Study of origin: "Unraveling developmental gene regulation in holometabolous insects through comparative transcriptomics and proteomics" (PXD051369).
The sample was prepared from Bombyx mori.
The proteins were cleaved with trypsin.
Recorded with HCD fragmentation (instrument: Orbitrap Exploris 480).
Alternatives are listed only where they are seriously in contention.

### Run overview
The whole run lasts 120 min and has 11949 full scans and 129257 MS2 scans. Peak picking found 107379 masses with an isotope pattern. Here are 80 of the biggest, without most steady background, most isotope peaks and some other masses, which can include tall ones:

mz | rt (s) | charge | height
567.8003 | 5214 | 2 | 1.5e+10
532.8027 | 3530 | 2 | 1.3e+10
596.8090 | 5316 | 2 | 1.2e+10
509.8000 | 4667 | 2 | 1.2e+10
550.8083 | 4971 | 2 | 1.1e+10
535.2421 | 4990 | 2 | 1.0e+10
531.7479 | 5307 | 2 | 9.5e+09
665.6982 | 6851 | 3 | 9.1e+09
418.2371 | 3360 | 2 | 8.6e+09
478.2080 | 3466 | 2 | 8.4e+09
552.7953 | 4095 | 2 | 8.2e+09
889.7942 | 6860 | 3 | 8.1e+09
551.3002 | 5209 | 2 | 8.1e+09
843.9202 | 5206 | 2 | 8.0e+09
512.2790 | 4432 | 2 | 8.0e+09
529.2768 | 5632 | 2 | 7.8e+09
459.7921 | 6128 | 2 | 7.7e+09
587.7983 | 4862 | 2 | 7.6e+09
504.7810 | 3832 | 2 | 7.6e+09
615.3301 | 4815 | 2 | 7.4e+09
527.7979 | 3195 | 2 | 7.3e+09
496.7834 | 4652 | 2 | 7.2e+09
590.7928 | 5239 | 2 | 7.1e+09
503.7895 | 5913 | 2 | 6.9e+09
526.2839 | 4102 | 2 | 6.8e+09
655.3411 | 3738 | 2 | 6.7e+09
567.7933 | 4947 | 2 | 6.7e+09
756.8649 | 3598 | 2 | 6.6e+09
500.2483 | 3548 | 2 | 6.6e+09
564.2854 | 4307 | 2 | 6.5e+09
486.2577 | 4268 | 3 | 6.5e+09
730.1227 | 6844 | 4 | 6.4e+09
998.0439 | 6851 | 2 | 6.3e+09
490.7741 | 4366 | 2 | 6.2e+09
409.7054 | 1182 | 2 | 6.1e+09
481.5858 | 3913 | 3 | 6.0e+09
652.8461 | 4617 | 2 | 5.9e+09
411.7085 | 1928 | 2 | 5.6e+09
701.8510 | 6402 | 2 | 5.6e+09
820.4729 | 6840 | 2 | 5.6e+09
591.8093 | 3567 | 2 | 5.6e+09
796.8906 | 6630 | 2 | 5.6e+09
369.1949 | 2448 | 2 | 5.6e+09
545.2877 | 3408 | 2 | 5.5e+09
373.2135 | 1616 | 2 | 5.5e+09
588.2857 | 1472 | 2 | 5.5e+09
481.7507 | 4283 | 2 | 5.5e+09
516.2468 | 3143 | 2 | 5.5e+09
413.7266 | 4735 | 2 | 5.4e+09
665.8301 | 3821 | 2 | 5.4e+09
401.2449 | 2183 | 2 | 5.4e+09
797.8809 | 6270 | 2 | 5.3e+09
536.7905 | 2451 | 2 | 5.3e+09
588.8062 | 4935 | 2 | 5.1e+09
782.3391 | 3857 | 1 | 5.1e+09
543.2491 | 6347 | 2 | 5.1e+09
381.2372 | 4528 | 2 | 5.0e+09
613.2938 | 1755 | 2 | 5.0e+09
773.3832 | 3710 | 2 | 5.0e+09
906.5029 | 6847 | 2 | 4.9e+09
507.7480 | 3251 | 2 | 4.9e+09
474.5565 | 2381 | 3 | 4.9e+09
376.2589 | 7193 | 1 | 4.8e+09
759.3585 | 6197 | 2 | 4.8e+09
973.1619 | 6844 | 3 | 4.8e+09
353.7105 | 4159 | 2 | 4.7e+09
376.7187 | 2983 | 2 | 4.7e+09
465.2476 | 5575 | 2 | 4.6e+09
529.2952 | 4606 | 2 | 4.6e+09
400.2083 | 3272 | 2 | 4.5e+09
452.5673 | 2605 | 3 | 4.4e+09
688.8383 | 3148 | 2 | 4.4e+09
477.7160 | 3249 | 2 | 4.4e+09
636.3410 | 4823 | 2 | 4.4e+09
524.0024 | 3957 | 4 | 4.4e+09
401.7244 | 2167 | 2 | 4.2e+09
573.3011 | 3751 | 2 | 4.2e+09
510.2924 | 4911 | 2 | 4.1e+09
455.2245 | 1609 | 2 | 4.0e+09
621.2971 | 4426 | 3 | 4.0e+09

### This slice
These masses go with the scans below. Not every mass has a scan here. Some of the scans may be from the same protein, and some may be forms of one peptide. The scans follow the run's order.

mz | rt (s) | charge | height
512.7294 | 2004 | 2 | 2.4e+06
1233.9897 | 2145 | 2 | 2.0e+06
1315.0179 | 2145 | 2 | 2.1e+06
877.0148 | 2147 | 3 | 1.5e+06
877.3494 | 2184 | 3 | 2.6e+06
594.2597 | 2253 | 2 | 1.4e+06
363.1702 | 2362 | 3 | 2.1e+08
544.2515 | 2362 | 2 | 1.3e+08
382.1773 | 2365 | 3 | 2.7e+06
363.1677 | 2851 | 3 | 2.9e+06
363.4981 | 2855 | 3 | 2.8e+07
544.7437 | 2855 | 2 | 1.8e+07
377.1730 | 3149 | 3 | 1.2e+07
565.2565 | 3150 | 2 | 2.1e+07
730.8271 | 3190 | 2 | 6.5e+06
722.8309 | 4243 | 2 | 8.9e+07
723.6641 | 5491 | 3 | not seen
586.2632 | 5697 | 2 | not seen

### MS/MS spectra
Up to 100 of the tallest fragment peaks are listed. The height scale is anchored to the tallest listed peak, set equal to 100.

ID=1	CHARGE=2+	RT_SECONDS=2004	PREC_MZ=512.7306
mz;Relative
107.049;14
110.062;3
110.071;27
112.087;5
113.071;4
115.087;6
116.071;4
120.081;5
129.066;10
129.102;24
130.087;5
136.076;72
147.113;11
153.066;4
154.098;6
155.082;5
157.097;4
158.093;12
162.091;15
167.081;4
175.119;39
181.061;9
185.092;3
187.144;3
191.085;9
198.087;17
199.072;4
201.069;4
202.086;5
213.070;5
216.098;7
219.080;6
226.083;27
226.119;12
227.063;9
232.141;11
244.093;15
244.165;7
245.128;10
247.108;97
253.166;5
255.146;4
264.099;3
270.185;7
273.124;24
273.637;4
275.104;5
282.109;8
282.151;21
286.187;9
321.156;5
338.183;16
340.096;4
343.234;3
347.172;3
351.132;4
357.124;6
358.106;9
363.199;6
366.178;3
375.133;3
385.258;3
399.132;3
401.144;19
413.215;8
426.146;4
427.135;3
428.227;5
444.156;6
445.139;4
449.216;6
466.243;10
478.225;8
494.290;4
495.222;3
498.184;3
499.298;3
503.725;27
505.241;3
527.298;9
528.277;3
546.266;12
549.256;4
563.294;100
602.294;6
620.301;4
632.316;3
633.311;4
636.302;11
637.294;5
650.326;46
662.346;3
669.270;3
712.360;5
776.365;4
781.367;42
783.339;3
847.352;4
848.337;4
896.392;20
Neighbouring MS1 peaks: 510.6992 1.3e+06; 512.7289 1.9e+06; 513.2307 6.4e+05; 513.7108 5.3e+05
Peaks accounted for: 175.119 (y1 +R); 338.183 (y2 +Y); 466.243 (y3 +Q); 563.294 (y4 +P); 282.151 (y4++); 650.326 (y5 +S); 781.367 (y6 +M); 896.392 (y7 +D); 244.093 (b2 +QD); 375.133 (b3 +M); 158.093 (y1-NH3); 321.156 (y2-NH3); 449.216 (y3-NH3); 546.266 (y4-NH3); 273.637 (y4-NH3++); 632.316 (y5-H2O); 226.083 (b2-H2O); 357.124 (b3-H2O); 358.106 (b3-NH3); 444.156 (b4-H2O); 445.139 (b4-NH3); 669.270 (b6-H2O); 216.098 (a2); 503.725 (precursor-H2O++); 157.097 (SP-CO internal); 167.081 (SP-H2O internal); 185.092 (SP internal); 191.085 (MS-CO internal); 201.069 (MS-H2O internal); 219.080 (MS internal); 226.119 (PQ internal); 112.087 (Imm-R-NH3); 136.076 (Imm-Y)
Potential peptides:
#1 QDMSPQYR [99%]

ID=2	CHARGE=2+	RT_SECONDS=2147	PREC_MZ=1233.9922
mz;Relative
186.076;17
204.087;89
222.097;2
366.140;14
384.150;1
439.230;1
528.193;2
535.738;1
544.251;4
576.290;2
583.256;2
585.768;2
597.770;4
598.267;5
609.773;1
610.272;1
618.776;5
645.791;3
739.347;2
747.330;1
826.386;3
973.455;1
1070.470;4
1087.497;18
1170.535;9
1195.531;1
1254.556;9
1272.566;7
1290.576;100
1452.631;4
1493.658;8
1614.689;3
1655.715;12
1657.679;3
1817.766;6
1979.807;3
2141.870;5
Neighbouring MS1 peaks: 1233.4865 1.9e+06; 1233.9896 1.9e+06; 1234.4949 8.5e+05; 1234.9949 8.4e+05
Peaks accounted for: 439.230 (y3 +TYR); 576.290 (y4 +H); 739.347 (y5 +Y); 826.386 (y6 +S); 973.455 (y7 +F); 186.076 (HexNAc-H2O); 204.087 (HexNAc); 366.140 (HexHexNAc); 528.193 (Hex2HexNAc); 544.251 (Y0++); 645.791 (Y1++); 747.330 (Y2++); 1087.497 (Y0); 1290.576 (Y1); 1493.658 (Y2); 1655.715 (Y3); 1817.766 (Y4); 1979.807 (Y5)
Potential peptides:
#1 N[+1378.4757]FSYHTYR selected as M+1 [90%]

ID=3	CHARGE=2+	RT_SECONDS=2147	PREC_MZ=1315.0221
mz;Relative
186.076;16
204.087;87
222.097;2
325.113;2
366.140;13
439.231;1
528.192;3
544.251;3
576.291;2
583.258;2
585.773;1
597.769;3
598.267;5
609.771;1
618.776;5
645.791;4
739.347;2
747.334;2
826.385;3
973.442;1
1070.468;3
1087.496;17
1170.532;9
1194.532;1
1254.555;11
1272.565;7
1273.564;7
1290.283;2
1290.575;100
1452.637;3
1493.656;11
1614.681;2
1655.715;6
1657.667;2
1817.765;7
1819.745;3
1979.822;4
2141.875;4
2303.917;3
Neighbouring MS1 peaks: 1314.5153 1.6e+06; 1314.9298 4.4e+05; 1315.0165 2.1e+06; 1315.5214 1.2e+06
Peaks accounted for: 439.231 (y3 +TYR); 576.291 (y4 +H); 739.347 (y5 +Y); 826.385 (y6 +S); 973.442 (y7 +F); 186.076 (HexNAc-H2O); 204.087 (HexNAc); 366.140 (HexHexNAc); 528.192 (Hex2HexNAc); 544.251 (Y0++); 645.791 (Y1++); 747.334 (Y2++); 1087.496 (Y0); 1290.575 (Y1); 1493.656 (Y2); 1655.715 (Y3); 1817.765 (Y4); 1979.822 (Y5)
Potential peptides:
#1 N[+1540.5285]FSYHTYR selected as M+1 [90%]

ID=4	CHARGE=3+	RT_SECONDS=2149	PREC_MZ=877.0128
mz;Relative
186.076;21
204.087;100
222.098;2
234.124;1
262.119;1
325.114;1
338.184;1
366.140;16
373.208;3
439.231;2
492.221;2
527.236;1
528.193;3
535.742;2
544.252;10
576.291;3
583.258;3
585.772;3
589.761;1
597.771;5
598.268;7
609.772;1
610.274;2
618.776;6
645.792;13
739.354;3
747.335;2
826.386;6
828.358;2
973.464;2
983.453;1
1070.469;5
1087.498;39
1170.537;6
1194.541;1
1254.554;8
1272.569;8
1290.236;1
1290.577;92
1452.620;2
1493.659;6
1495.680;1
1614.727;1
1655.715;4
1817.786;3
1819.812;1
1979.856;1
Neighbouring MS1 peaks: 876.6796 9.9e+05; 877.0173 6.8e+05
Peaks accounted for: 338.184 (y2 +YR); 439.231 (y3 +T); 576.291 (y4 +H); 739.354 (y5 +Y); 826.386 (y6 +S); 973.464 (y7 +F); 262.119 (b2 +NF); 234.124 (a2); 186.076 (HexNAc-H2O); 204.087 (HexNAc); 366.140 (HexHexNAc); 528.193 (Hex2HexNAc); 544.252 (Y0++); 645.792 (Y1++); 747.335 (Y2++); 828.358 (Y3++); 1087.498 (Y0); 1290.577 (Y1); 1493.659 (Y2); 1655.715 (Y3)
Potential peptides:
#1 N[+1540.5285]FSYHTYR selected as M+1 [90%]

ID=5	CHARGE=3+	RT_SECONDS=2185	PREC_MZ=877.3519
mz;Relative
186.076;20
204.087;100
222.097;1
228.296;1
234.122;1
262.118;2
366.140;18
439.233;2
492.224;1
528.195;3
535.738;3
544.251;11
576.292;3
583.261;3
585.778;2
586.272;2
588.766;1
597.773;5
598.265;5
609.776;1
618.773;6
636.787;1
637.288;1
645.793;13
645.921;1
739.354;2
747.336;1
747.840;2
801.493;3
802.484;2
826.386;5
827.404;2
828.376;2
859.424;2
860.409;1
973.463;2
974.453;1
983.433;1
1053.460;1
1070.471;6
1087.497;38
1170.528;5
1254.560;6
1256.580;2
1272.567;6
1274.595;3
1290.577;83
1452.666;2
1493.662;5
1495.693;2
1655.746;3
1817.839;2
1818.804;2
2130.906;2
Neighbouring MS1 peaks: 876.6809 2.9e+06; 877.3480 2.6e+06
Peaks accounted for: 439.233 (y3 +TYR); 576.292 (y4 +H); 739.354 (y5 +Y); 826.386 (y6 +S); 973.463 (y7 +F); 262.118 (b2 +NF); 234.122 (a2); 186.076 (HexNAc-H2O); 204.087 (HexNAc); 366.140 (HexHexNAc); 528.195 (Hex2HexNAc); 544.251 (Y0++); 645.793 (Y1++); 747.336 (Y2++); 1087.497 (Y0); 1290.577 (Y1); 1493.662 (Y2); 747.840 (Y2++ M+1)
Potential peptides:
#1 N[+1540.5285]FSYHTYR selected as M+2 [90%]

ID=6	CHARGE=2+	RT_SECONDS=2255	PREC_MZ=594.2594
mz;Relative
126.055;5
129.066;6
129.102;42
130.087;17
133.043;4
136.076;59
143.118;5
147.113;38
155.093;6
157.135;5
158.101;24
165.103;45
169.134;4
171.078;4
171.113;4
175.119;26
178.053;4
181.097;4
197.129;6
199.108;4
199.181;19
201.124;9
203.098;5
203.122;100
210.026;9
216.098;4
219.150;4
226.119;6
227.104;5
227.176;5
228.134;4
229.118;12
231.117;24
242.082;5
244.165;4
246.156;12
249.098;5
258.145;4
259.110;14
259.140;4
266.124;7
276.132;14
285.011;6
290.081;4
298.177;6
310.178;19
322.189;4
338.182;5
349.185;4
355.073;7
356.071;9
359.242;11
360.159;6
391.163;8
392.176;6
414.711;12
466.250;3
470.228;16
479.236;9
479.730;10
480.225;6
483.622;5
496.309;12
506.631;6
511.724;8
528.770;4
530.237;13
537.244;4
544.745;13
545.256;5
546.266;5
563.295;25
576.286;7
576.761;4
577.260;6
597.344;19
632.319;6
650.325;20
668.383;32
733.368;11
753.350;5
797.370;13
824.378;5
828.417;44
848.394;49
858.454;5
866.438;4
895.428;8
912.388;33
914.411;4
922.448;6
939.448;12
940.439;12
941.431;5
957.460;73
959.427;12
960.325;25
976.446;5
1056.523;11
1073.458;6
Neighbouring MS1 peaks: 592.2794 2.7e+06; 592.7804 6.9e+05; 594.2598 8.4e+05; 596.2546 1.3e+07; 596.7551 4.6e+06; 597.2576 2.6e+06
Compared with scan 1, this peptide measures about 163.06 Da heavier. Shared peaks include that scan's y1, y2, y3, y4 and y5.
Peaks accounted for: 175.119 (y1 +R); 338.182 (y2 +Y); 466.250 (y3 +Q); 563.295 (y4 +P); 650.325 (y5 +S); 797.370 (y6 +M[+15.9949]); 912.388 (y7 +D); 276.132 (b2 +FQ); 391.163 (b3 +D); 546.266 (y4-NH3); 632.319 (y5-H2O); 733.368 (y6-CH4SO); 848.394 (y7-CH4SO); 976.446 (y8-CH4SO); 511.724 (y8-H2O++); 259.110 (b2-NH3); 136.076 (Imm-Y)
Potential peptides:
#1 FQDM[+15.9949]SPQYR [99%]

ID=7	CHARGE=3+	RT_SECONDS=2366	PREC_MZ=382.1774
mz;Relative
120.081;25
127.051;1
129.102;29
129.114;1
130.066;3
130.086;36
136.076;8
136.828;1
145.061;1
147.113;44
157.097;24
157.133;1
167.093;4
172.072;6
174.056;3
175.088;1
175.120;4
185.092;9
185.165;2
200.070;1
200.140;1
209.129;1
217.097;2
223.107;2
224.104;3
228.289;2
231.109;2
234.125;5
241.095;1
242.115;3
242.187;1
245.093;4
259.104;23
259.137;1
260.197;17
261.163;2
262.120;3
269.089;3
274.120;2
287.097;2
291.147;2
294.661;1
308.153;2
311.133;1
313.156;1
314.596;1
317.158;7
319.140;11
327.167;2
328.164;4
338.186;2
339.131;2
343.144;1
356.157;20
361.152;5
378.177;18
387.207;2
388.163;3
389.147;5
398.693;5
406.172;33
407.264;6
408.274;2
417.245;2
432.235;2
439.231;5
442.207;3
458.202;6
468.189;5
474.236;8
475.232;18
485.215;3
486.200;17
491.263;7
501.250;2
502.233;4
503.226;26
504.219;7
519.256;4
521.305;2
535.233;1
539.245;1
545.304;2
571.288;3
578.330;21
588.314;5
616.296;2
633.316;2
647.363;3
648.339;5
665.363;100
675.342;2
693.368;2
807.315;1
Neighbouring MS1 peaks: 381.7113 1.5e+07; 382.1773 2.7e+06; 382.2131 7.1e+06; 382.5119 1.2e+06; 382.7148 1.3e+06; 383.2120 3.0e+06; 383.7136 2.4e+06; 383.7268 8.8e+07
Peaks accounted for: 175.120 (y1 +R); 338.186 (y2 +Y); 439.231 (y3 +T); 633.316 (y4 +H[+57.0215]); 317.158 (y4++); 398.693 (y5++ +Y); 442.207 (y6++ +S); 262.120 (b2 +NF); 308.153 (y4-H2O++); 245.093 (b2-NH3); 234.125 (a2); 120.081 (Imm-F); 129.114 (Imm-R); 136.076 (Imm-Y)
Potential peptides:
#1 NFSYH[+57.0215]TYR [40%]

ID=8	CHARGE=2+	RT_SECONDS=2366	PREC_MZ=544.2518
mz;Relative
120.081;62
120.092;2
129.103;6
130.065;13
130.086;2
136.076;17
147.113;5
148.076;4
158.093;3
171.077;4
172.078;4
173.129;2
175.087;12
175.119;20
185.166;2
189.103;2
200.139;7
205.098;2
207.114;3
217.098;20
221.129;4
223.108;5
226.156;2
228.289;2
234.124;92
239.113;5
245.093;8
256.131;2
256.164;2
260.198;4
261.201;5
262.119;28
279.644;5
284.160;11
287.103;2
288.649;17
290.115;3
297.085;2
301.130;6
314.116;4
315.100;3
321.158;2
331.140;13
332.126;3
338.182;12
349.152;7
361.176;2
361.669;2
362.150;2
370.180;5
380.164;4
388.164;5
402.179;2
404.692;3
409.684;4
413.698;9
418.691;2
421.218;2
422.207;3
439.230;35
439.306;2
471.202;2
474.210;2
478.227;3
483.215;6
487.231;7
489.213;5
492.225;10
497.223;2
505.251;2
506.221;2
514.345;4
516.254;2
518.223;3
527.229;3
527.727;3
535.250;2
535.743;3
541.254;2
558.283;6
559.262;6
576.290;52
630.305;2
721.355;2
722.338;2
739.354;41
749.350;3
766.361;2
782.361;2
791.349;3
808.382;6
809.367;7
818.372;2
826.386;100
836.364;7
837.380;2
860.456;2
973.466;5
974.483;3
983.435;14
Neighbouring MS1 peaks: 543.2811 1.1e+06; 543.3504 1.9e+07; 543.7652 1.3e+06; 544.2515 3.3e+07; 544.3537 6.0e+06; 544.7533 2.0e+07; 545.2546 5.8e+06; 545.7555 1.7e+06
Peaks accounted for: 175.119 (y1 +R); 338.182 (y2 +Y); 439.230 (y3 +T); 576.290 (y4 +H); 288.649 (y4++); 739.354 (y5 +Y); 370.180 (y5++); 826.386 (y6 +S); 413.698 (y6++); 487.231 (y7++ +F); 262.119 (b2 +NF); 349.152 (b3 +S); 158.093 (y1-NH3); 421.218 (y3-H2O); 422.207 (y3-NH3); 558.283 (y4-H2O); 559.262 (y4-NH3); 279.644 (y4-H2O++); 361.176 (y5-H2O++); 361.669 (y5-NH3++); 808.382 (y6-H2O); 809.367 (y6-NH3); 404.692 (y6-H2O++); 478.227 (y7-H2O++); 245.093 (b2-NH3); 331.140 (b3-H2O); 332.126 (b3-NH3); 234.124 (a2); 321.158 (a3); 535.250 (precursor-H2O++); 535.743 (precursor-NH3++); 239.113 (HT internal); 301.130 (YH internal); 388.164 (SYH internal); 402.179 (YHT internal); 489.213 (SYHT internal); 120.081 (Imm-F); 136.076 (Imm-Y)
Potential peptides:
#1 NFSYHTYR [99%]

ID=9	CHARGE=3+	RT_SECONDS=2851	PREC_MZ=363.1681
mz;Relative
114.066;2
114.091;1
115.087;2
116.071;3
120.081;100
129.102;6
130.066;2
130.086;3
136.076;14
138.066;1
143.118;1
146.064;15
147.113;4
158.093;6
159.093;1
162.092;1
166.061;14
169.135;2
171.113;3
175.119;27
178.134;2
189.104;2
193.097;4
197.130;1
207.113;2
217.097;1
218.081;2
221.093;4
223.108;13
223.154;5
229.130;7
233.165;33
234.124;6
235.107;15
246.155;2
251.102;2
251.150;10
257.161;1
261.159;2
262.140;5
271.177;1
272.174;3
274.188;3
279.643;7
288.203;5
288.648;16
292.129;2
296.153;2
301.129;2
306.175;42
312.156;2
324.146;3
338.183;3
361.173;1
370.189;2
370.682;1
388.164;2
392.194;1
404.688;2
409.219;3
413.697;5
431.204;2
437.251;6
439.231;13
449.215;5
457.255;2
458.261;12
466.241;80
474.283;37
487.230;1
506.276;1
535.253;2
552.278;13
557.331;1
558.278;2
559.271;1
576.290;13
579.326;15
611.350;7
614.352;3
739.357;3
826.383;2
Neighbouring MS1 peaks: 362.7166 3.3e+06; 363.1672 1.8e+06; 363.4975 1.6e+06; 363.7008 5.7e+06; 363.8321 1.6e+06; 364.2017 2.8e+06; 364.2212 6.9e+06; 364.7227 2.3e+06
Same neutral mass as scan 8, at another charge, but 8 min later. Shared peaks include scan 8's y2, y3, y4, y4++, y5, y6, y6++ and y7++.
Peaks accounted for: 175.119 (y1 +R); 338.183 (y2 +Y); 439.231 (y3 +T); 576.290 (y4 +H); 288.648 (y4++); 739.357 (y5 +Y); 826.383 (y6 +S); 413.697 (y6++); 487.230 (y7++ +F); 158.093 (y1-NH3); 558.278 (y4-H2O); 279.643 (y4-H2O++); 361.173 (y5-H2O++); 404.688 (y6-H2O++); 234.124 (a2); 388.164 (SYH internal); 120.081 (Imm-F); 136.076 (Imm-Y)
Potential peptides:
#1 NFSYHTYR [90%]

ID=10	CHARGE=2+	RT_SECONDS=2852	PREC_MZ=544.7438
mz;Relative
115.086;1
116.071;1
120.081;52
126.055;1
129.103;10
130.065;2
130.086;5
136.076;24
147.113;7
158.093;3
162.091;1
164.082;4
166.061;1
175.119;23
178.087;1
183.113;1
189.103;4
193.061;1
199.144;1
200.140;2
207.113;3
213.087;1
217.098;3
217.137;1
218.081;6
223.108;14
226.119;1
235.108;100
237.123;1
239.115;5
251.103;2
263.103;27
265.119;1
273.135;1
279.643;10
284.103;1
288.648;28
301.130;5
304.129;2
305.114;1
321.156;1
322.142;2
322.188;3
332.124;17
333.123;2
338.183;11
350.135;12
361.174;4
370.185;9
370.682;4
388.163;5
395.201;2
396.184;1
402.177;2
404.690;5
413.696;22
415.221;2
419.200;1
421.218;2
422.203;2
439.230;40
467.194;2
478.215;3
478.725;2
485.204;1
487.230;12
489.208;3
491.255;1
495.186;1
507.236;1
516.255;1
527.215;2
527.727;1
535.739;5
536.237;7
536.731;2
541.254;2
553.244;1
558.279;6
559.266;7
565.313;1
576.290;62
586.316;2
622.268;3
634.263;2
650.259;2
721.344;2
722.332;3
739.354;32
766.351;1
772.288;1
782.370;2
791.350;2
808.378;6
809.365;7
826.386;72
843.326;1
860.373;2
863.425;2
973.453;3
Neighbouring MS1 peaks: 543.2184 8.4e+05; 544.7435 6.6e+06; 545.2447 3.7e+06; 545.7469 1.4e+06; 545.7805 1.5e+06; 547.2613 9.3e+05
Relative to scan 8, the neutral mass is about 0.98 Da heavier. The peaks in common include that scan's y2, y3, y4, y4++, y5, y6, y6++ and y7++. Shifted by that mass: scan 8's b2 to 263.103, b3 to 350.135.
Peaks accounted for: 175.119 (y1 +R); 338.183 (y2 +Y); 439.230 (y3 +T); 576.290 (y4 +H); 288.648 (y4++); 739.354 (y5 +Y); 826.386 (y6 +S); 413.696 (y6++); 973.453 (y7 +F); 487.230 (y7++); 263.103 (b2 +N[+0.9840]F); 350.135 (b3 +S); 650.259 (b5 +YH); 158.093 (y1-NH3); 321.156 (y2-NH3); 421.218 (y3-H2O); 422.203 (y3-NH3); 558.279 (y4-H2O); 559.266 (y4-NH3); 279.643 (y4-H2O++); 721.344 (y5-H2O); 722.332 (y5-NH3); 361.174 (y5-H2O++); 808.378 (y6-H2O); 809.365 (y6-NH3); 404.690 (y6-H2O++); 332.124 (b3-H2O); 495.186 (b4-H2O); 235.108 (a2); 322.142 (a3); 535.739 (precursor-H2O++); 536.237 (precursor-NH3++); 223.108 (SY-CO internal); 237.123 (TY-CO internal); 239.115 (HT internal); 251.103 (SY internal); 265.119 (TY internal); 273.135 (YH-CO internal); 301.130 (YH internal); 388.163 (SYH internal); 402.177 (YHT internal); 489.208 (SYHT internal); 120.081 (Imm-F); 136.076 (Imm-Y)
Potential peptides:
#1 N[+0.9840]FSYHTYR [99%]

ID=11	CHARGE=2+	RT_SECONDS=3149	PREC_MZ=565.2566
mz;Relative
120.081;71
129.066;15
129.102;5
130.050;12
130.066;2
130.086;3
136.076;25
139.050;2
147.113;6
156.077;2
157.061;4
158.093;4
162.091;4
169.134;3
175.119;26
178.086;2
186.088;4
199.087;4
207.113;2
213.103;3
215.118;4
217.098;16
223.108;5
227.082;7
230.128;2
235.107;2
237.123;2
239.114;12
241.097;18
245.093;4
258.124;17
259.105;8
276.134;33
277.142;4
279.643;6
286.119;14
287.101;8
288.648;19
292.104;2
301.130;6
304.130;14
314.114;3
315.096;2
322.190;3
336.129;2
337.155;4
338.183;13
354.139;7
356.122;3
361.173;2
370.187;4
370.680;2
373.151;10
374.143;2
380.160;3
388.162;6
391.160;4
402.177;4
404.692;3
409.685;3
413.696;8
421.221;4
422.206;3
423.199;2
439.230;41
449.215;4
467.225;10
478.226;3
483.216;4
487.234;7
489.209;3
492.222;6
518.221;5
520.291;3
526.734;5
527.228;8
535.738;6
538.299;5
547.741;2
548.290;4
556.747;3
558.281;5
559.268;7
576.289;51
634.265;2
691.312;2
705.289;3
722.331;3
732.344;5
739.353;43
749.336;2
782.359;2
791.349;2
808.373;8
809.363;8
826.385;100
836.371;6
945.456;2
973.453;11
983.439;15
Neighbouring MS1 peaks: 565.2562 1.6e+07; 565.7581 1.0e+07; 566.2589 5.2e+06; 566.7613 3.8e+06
Against scan 8, this peptide measures about 42.01 Da heavier. The peaks in common include that scan's y2, y3, y4, y4++, y5, y6, y6++ and y7++. Shifted by that mass: scan 8's b2 to 304.130, b3 to 391.160.
Peaks accounted for: 175.119 (y1 +R); 338.183 (y2 +Y); 439.230 (y3 +T); 576.289 (y4 +H); 288.648 (y4++); 739.353 (y5 +Y); 826.385 (y6 +S); 413.696 (y6++); 973.453 (y7 +F); 487.234 (y7++); 157.061 (b1 +[+42.0106]-N); 304.130 (b2 +F); 391.160 (b3 +S); 158.093 (y1-NH3); 421.221 (y3-H2O); 422.206 (y3-NH3); 558.281 (y4-H2O); 559.268 (y4-NH3); 279.643 (y4-H2O++); 722.331 (y5-NH3); 361.173 (y5-H2O++); 808.373 (y6-H2O); 809.363 (y6-NH3); 404.692 (y6-H2O++); 478.226 (y7-H2O++); 286.119 (b2-H2O); 287.101 (b2-NH3); 373.151 (b3-H2O); 129.066 (a1); 276.134 (a2); 556.747 (precursor-NH3++); 207.113 (FS-CO internal); 217.098 (FS-H2O internal); 235.107 (FS internal); 239.114 (HT internal); 301.130 (YH internal); 388.162 (SYH internal); 402.177 (YHT internal); 489.209 (SYHT internal); 120.081 (Imm-F); 136.076 (Imm-Y)
Potential peptides:
#1 [+42.0106]-NFSYHTYR [90%]

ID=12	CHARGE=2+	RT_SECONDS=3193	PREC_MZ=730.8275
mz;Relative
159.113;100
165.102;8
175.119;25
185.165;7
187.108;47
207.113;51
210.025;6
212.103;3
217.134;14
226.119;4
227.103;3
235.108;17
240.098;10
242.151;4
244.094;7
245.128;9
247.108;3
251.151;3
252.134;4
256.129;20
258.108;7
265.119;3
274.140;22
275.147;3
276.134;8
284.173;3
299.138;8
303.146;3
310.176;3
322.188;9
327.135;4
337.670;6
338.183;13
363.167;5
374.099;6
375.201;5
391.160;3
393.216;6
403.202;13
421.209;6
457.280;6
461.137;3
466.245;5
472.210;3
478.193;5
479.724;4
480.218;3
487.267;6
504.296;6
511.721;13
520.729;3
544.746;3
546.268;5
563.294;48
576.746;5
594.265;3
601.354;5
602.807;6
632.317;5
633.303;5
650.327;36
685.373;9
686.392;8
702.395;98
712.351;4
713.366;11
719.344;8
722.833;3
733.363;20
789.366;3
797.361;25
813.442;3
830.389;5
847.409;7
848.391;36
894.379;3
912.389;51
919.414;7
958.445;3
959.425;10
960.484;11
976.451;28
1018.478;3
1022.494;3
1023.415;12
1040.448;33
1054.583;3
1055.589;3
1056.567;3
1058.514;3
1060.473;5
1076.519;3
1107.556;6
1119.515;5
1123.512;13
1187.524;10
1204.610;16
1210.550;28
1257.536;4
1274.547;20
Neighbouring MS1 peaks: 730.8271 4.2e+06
Compared with scan 6, this peptide measures about 273.14 Da heavier. Shared peaks include that scan's y1, y2, y3, y4, y5, y6 and y7.
Peaks accounted for: 175.119 (y1 +R); 338.183 (y2 +Y); 466.245 (y3 +Q); 563.294 (y4 +P); 650.327 (y5 +S); 797.361 (y6 +M[+15.9949]); 912.389 (y7 +D); 1040.448 (y8 +Q); 520.729 (y8++); 1187.524 (y9 +F); 594.265 (y9++); 1274.547 (y10 +S); 187.108 (b2 +SV); 274.140 (b3 +S); 421.209 (b4 +F); 546.268 (y4-NH3); 632.317 (y5-H2O); 633.303 (y5-NH3); 733.363 (y6-CH4SO); 848.391 (y7-CH4SO); 894.379 (y7-H2O); 976.451 (y8-CH4SO); 1023.415 (y8-NH3); 511.721 (y8-H2O++); 1123.512 (y9-CH4SO); 1210.550 (y10-CH4SO); 256.129 (b3-H2O); 403.202 (b4-H2O); 159.113 (a2); 393.216 (a4); 207.113 (SF-CO internal); 226.119 (PQ internal); 235.108 (SF internal); 244.094 (QD internal); 276.134 (FQ internal); 363.167 (SFQ internal); 391.160 (FQD internal); 478.193 (SFQD internal)
Potential peptides:
#1 SVSFQDM[+15.9949]SPQYR [99%]

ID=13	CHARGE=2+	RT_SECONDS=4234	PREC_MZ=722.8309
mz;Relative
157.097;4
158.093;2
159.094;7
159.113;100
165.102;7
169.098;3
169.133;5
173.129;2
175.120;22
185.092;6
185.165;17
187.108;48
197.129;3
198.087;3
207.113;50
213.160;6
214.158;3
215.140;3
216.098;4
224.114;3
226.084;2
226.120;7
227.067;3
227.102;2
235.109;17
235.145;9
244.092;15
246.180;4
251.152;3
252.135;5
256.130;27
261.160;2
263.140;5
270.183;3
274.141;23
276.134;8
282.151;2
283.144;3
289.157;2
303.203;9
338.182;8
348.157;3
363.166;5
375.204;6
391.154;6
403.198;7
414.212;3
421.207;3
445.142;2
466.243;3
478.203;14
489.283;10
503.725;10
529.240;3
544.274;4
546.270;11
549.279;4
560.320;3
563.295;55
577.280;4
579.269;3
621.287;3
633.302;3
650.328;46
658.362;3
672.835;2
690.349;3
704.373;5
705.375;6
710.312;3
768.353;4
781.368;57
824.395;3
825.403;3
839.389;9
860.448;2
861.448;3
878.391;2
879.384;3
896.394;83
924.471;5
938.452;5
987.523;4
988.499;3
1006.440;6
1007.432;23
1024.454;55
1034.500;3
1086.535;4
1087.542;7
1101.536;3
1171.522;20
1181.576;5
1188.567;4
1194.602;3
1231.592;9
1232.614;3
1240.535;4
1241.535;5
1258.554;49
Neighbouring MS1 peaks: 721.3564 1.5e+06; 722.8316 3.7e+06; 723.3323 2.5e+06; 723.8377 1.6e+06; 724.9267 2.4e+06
Relative to scan 12, this peptide measures about 15.99 Da lighter. The peaks in common include that scan's b2, b3, b4, y1, y2, y3, y4 and y5. Moved by the same mass: that scan's y6 to 781.368, y7 to 896.394, y8 to 1024.454, y9 to 1171.522, y10 to 1258.554.
Peaks accounted for: 175.120 (y1 +R); 338.182 (y2 +Y); 466.243 (y3 +Q); 563.295 (y4 +P); 650.328 (y5 +S); 781.368 (y6 +M); 896.394 (y7 +D); 1024.454 (y8 +Q); 1171.522 (y9 +F); 1258.554 (y10 +S); 187.108 (b2 +SV); 274.141 (b3 +S); 421.207 (b4 +F); 158.093 (y1-NH3); 546.270 (y4-NH3); 633.302 (y5-NH3); 878.391 (y7-H2O); 1006.440 (y8-H2O); 1007.432 (y8-NH3); 503.725 (y8-H2O++); 1240.535 (y10-H2O); 1241.535 (y10-NH3); 169.098 (b2-H2O); 256.130 (b3-H2O); 403.198 (b4-H2O); 159.113 (a2); 157.097 (SP-CO internal); 185.092 (SP internal); 207.113 (SF-CO internal); 216.098 (QD-CO internal); 226.120 (PQ internal); 235.109 (SF internal); 244.092 (QD internal); 276.134 (FQ internal); 363.166 (SFQ internal)
Potential peptides:
#1 SVSFQDMSPQYR [99%]

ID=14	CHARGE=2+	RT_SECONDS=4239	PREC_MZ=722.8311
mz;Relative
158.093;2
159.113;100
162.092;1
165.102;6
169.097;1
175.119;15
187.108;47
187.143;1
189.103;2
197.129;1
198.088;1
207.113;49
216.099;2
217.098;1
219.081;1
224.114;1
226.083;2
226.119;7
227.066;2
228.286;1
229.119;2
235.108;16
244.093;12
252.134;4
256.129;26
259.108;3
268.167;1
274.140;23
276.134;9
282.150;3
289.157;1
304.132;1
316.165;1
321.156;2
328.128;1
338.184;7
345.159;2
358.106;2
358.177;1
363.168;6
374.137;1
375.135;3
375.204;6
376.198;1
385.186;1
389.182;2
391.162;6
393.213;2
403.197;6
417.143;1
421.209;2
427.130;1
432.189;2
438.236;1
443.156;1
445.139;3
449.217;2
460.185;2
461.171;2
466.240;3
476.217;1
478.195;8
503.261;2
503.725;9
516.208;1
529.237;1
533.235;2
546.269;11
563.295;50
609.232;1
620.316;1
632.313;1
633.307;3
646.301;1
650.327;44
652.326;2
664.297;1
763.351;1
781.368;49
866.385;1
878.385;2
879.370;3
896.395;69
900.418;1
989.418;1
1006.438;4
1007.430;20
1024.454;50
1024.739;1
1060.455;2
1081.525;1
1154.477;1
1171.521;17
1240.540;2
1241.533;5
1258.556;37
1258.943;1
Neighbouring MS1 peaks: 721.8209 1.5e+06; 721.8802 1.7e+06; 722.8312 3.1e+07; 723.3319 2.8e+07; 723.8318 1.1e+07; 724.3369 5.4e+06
The same precursor as scan 13 and at about the same time. The peaks in common include scan 13's y3, y4, y5, y6, y7, y8, y9 and y10.
Peaks accounted for: 175.119 (y1 +R); 338.184 (y2 +Y); 466.240 (y3 +Q); 563.295 (y4 +P); 650.327 (y5 +S); 781.368 (y6 +M); 896.395 (y7 +D); 1024.454 (y8 +Q); 1171.521 (y9 +F); 1258.556 (y10 +S); 187.108 (b2 +SV); 274.140 (b3 +S); 421.209 (b4 +F); 664.297 (b6 +QD); 158.093 (y1-NH3); 321.156 (y2-NH3); 449.217 (y3-NH3); 546.269 (y4-NH3); 632.313 (y5-H2O); 763.351 (y6-H2O); 878.385 (y7-H2O); 879.370 (y7-NH3); 1006.438 (y8-H2O); 1007.430 (y8-NH3); 503.725 (y8-H2O++); 1240.540 (y10-H2O); 1241.533 (y10-NH3); 169.097 (b2-H2O); 256.129 (b3-H2O); 403.197 (b4-H2O); 159.113 (a2); 393.213 (a4); 207.113 (SF-CO internal); 216.099 (QD-CO internal); 217.098 (SF-H2O internal); 219.081 (MS internal); 226.119 (PQ internal); 235.108 (SF internal); 244.093 (QD internal); 276.134 (FQ internal); 345.159 (SFQ-H2O internal); 363.168 (SFQ internal); 375.135 (QDM internal); 389.182 (PQY internal); 391.162 (FQD internal); 476.217 (SPQY internal); 478.195 (SFQD internal)
Potential peptides:
#1 SVSFQDMSPQYR [99%]

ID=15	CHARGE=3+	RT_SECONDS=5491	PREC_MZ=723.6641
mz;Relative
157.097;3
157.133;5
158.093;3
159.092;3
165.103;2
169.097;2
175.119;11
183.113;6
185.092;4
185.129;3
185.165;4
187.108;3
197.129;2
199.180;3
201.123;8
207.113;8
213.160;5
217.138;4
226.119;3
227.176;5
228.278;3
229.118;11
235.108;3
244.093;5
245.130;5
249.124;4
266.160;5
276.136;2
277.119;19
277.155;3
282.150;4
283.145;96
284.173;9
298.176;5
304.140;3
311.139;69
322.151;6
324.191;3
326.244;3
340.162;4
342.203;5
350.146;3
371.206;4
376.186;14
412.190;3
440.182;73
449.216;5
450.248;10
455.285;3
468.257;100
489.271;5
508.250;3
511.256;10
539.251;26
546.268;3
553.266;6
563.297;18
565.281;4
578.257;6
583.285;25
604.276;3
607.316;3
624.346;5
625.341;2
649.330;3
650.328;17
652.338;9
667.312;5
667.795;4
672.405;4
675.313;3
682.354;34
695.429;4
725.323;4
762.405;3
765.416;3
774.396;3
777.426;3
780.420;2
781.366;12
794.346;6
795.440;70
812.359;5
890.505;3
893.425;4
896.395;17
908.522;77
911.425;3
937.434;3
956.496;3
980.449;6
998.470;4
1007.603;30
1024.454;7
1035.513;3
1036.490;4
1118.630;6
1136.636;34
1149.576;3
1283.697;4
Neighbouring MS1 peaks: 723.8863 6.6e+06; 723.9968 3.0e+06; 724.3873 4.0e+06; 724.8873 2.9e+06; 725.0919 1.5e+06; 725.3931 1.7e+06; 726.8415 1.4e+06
Compared with scan 14, the neutral mass is about 724.32 Da heavier. The peaks in common include that scan's y1, y4, y5, y6, y7 and y8. Moved by the same mass: that scan's b2 to 911.425 (b8 here), b3 to 998.470 (b9 here).
Peaks accounted for: 175.119 (y1 +R); 563.297 (y4 +PQY); 282.150 (y4++); 650.328 (y5 +S); 781.366 (y6 +M); 896.395 (y7 +D); 1024.454 (y8 +Q); 350.146 (b3 +PDH); 449.216 (b4 +V); 578.257 (b5 +E); 725.323 (b6 +F); 812.359 (b7 +S); 911.425 (b8 +V); 998.470 (b9 +S); 158.093 (y1-NH3); 546.268 (y4-NH3); 440.182 (y7-NH3++); 794.346 (b7-H2O); 893.425 (b8-H2O); 980.449 (b9-H2O); 185.092 (a2); 322.151 (a3); 376.186 (VEF internal)
Potential peptides:
#1 PDHVEFSVSFQDMSPQYR [99%]

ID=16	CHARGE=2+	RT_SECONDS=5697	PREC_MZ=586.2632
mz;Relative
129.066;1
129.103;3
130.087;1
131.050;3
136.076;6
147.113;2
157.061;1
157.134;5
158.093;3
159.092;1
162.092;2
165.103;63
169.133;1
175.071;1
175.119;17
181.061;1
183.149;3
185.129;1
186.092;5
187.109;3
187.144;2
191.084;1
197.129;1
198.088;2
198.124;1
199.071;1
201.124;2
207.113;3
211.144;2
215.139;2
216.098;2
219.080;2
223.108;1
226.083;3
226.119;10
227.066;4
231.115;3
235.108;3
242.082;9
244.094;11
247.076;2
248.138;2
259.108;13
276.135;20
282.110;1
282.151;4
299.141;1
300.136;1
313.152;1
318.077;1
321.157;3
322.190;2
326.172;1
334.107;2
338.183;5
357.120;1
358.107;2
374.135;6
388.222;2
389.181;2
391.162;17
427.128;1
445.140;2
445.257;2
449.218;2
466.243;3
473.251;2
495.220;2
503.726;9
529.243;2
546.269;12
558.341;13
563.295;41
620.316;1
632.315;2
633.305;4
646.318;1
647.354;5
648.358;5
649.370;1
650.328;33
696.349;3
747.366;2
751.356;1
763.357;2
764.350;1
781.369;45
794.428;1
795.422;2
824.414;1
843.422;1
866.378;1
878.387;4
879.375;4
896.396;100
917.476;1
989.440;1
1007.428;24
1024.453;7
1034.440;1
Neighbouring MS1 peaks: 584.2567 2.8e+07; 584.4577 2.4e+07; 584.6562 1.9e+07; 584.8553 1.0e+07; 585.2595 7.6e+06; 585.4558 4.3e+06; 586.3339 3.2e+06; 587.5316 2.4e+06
Against scan 6, the neutral mass is about 15.99 Da lighter. Recurring here: scan 6's b2, b3, y1, y2, y3, y4 and y5. Moved by the same mass: that scan's y6 to 781.369, y7 to 896.396.
Peaks accounted for: 175.119 (y1 +R); 338.183 (y2 +Y); 466.243 (y3 +Q); 563.295 (y4 +P); 282.151 (y4++); 650.328 (y5 +S); 781.369 (y6 +M); 896.396 (y7 +D); 1024.453 (y8 +Q); 276.135 (b2 +FQ); 391.162 (b3 +D); 158.093 (y1-NH3); 321.157 (y2-NH3); 449.218 (y3-NH3); 546.269 (y4-NH3); 632.315 (y5-H2O); 633.305 (y5-NH3); 763.357 (y6-H2O); 878.387 (y7-H2O); 879.375 (y7-NH3); 1007.428 (y8-NH3); 503.726 (y8-H2O++); 259.108 (b2-NH3); 374.135 (b3-NH3); 248.138 (a2); 191.084 (MS-CO internal); 198.124 (PQ-CO internal); 216.098 (QD-CO internal); 219.080 (MS internal); 226.119 (PQ internal); 244.094 (QD internal); 247.076 (DM internal); 313.152 (SPQ internal); 334.107 (DMS internal); 389.181 (PQY internal); 136.076 (Imm-Y)
Potential peptides:
#1 FQDMSPQYR [99%]

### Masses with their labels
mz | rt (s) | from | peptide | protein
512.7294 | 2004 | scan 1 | QDMSPQYR | VG
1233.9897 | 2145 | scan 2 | N[+1378.4757]FSYHTYR selected as M+1 | VG
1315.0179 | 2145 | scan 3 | N[+1540.5285]FSYHTYR selected as M+1 | VG
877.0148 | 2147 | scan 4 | N[+1540.5285]FSYHTYR selected as M+1 | VG
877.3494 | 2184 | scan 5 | N[+1540.5285]FSYHTYR selected as M+2 | VG
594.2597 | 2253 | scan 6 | FQDM[+15.9949]SPQYR | VG
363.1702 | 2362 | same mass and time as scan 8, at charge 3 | NFSYHTYR | VG
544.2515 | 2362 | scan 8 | NFSYHTYR | VG
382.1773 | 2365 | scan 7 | NFSYH[+57.0215]TYR (only a guess) | VG, if the peptide is right
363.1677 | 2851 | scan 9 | NFSYHTYR | VG
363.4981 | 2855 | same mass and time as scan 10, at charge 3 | N[+0.9840]FSYHTYR | VG
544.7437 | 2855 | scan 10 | N[+0.9840]FSYHTYR | VG
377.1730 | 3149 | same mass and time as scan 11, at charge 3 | [+42.0106]-NFSYHTYR | VG
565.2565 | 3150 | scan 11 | [+42.0106]-NFSYHTYR | VG
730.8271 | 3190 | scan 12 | SVSFQDM[+15.9949]SPQYR | VG
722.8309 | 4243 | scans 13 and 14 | SVSFQDMSPQYR | VG
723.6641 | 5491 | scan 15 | PDHVEFSVSFQDMSPQYR | VG
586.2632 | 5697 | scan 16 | FQDMSPQYR | VG

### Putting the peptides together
- Scans 1, 2, 3, 4, 5, 6, 8, 9, 10, 11, 12, 13, 14, 15 and 16: 5 peptides of Vitellogenin (VG, Q27309). These scans cover residues 1339-1364 of its 1782 residues. Scan 7 may belong here too.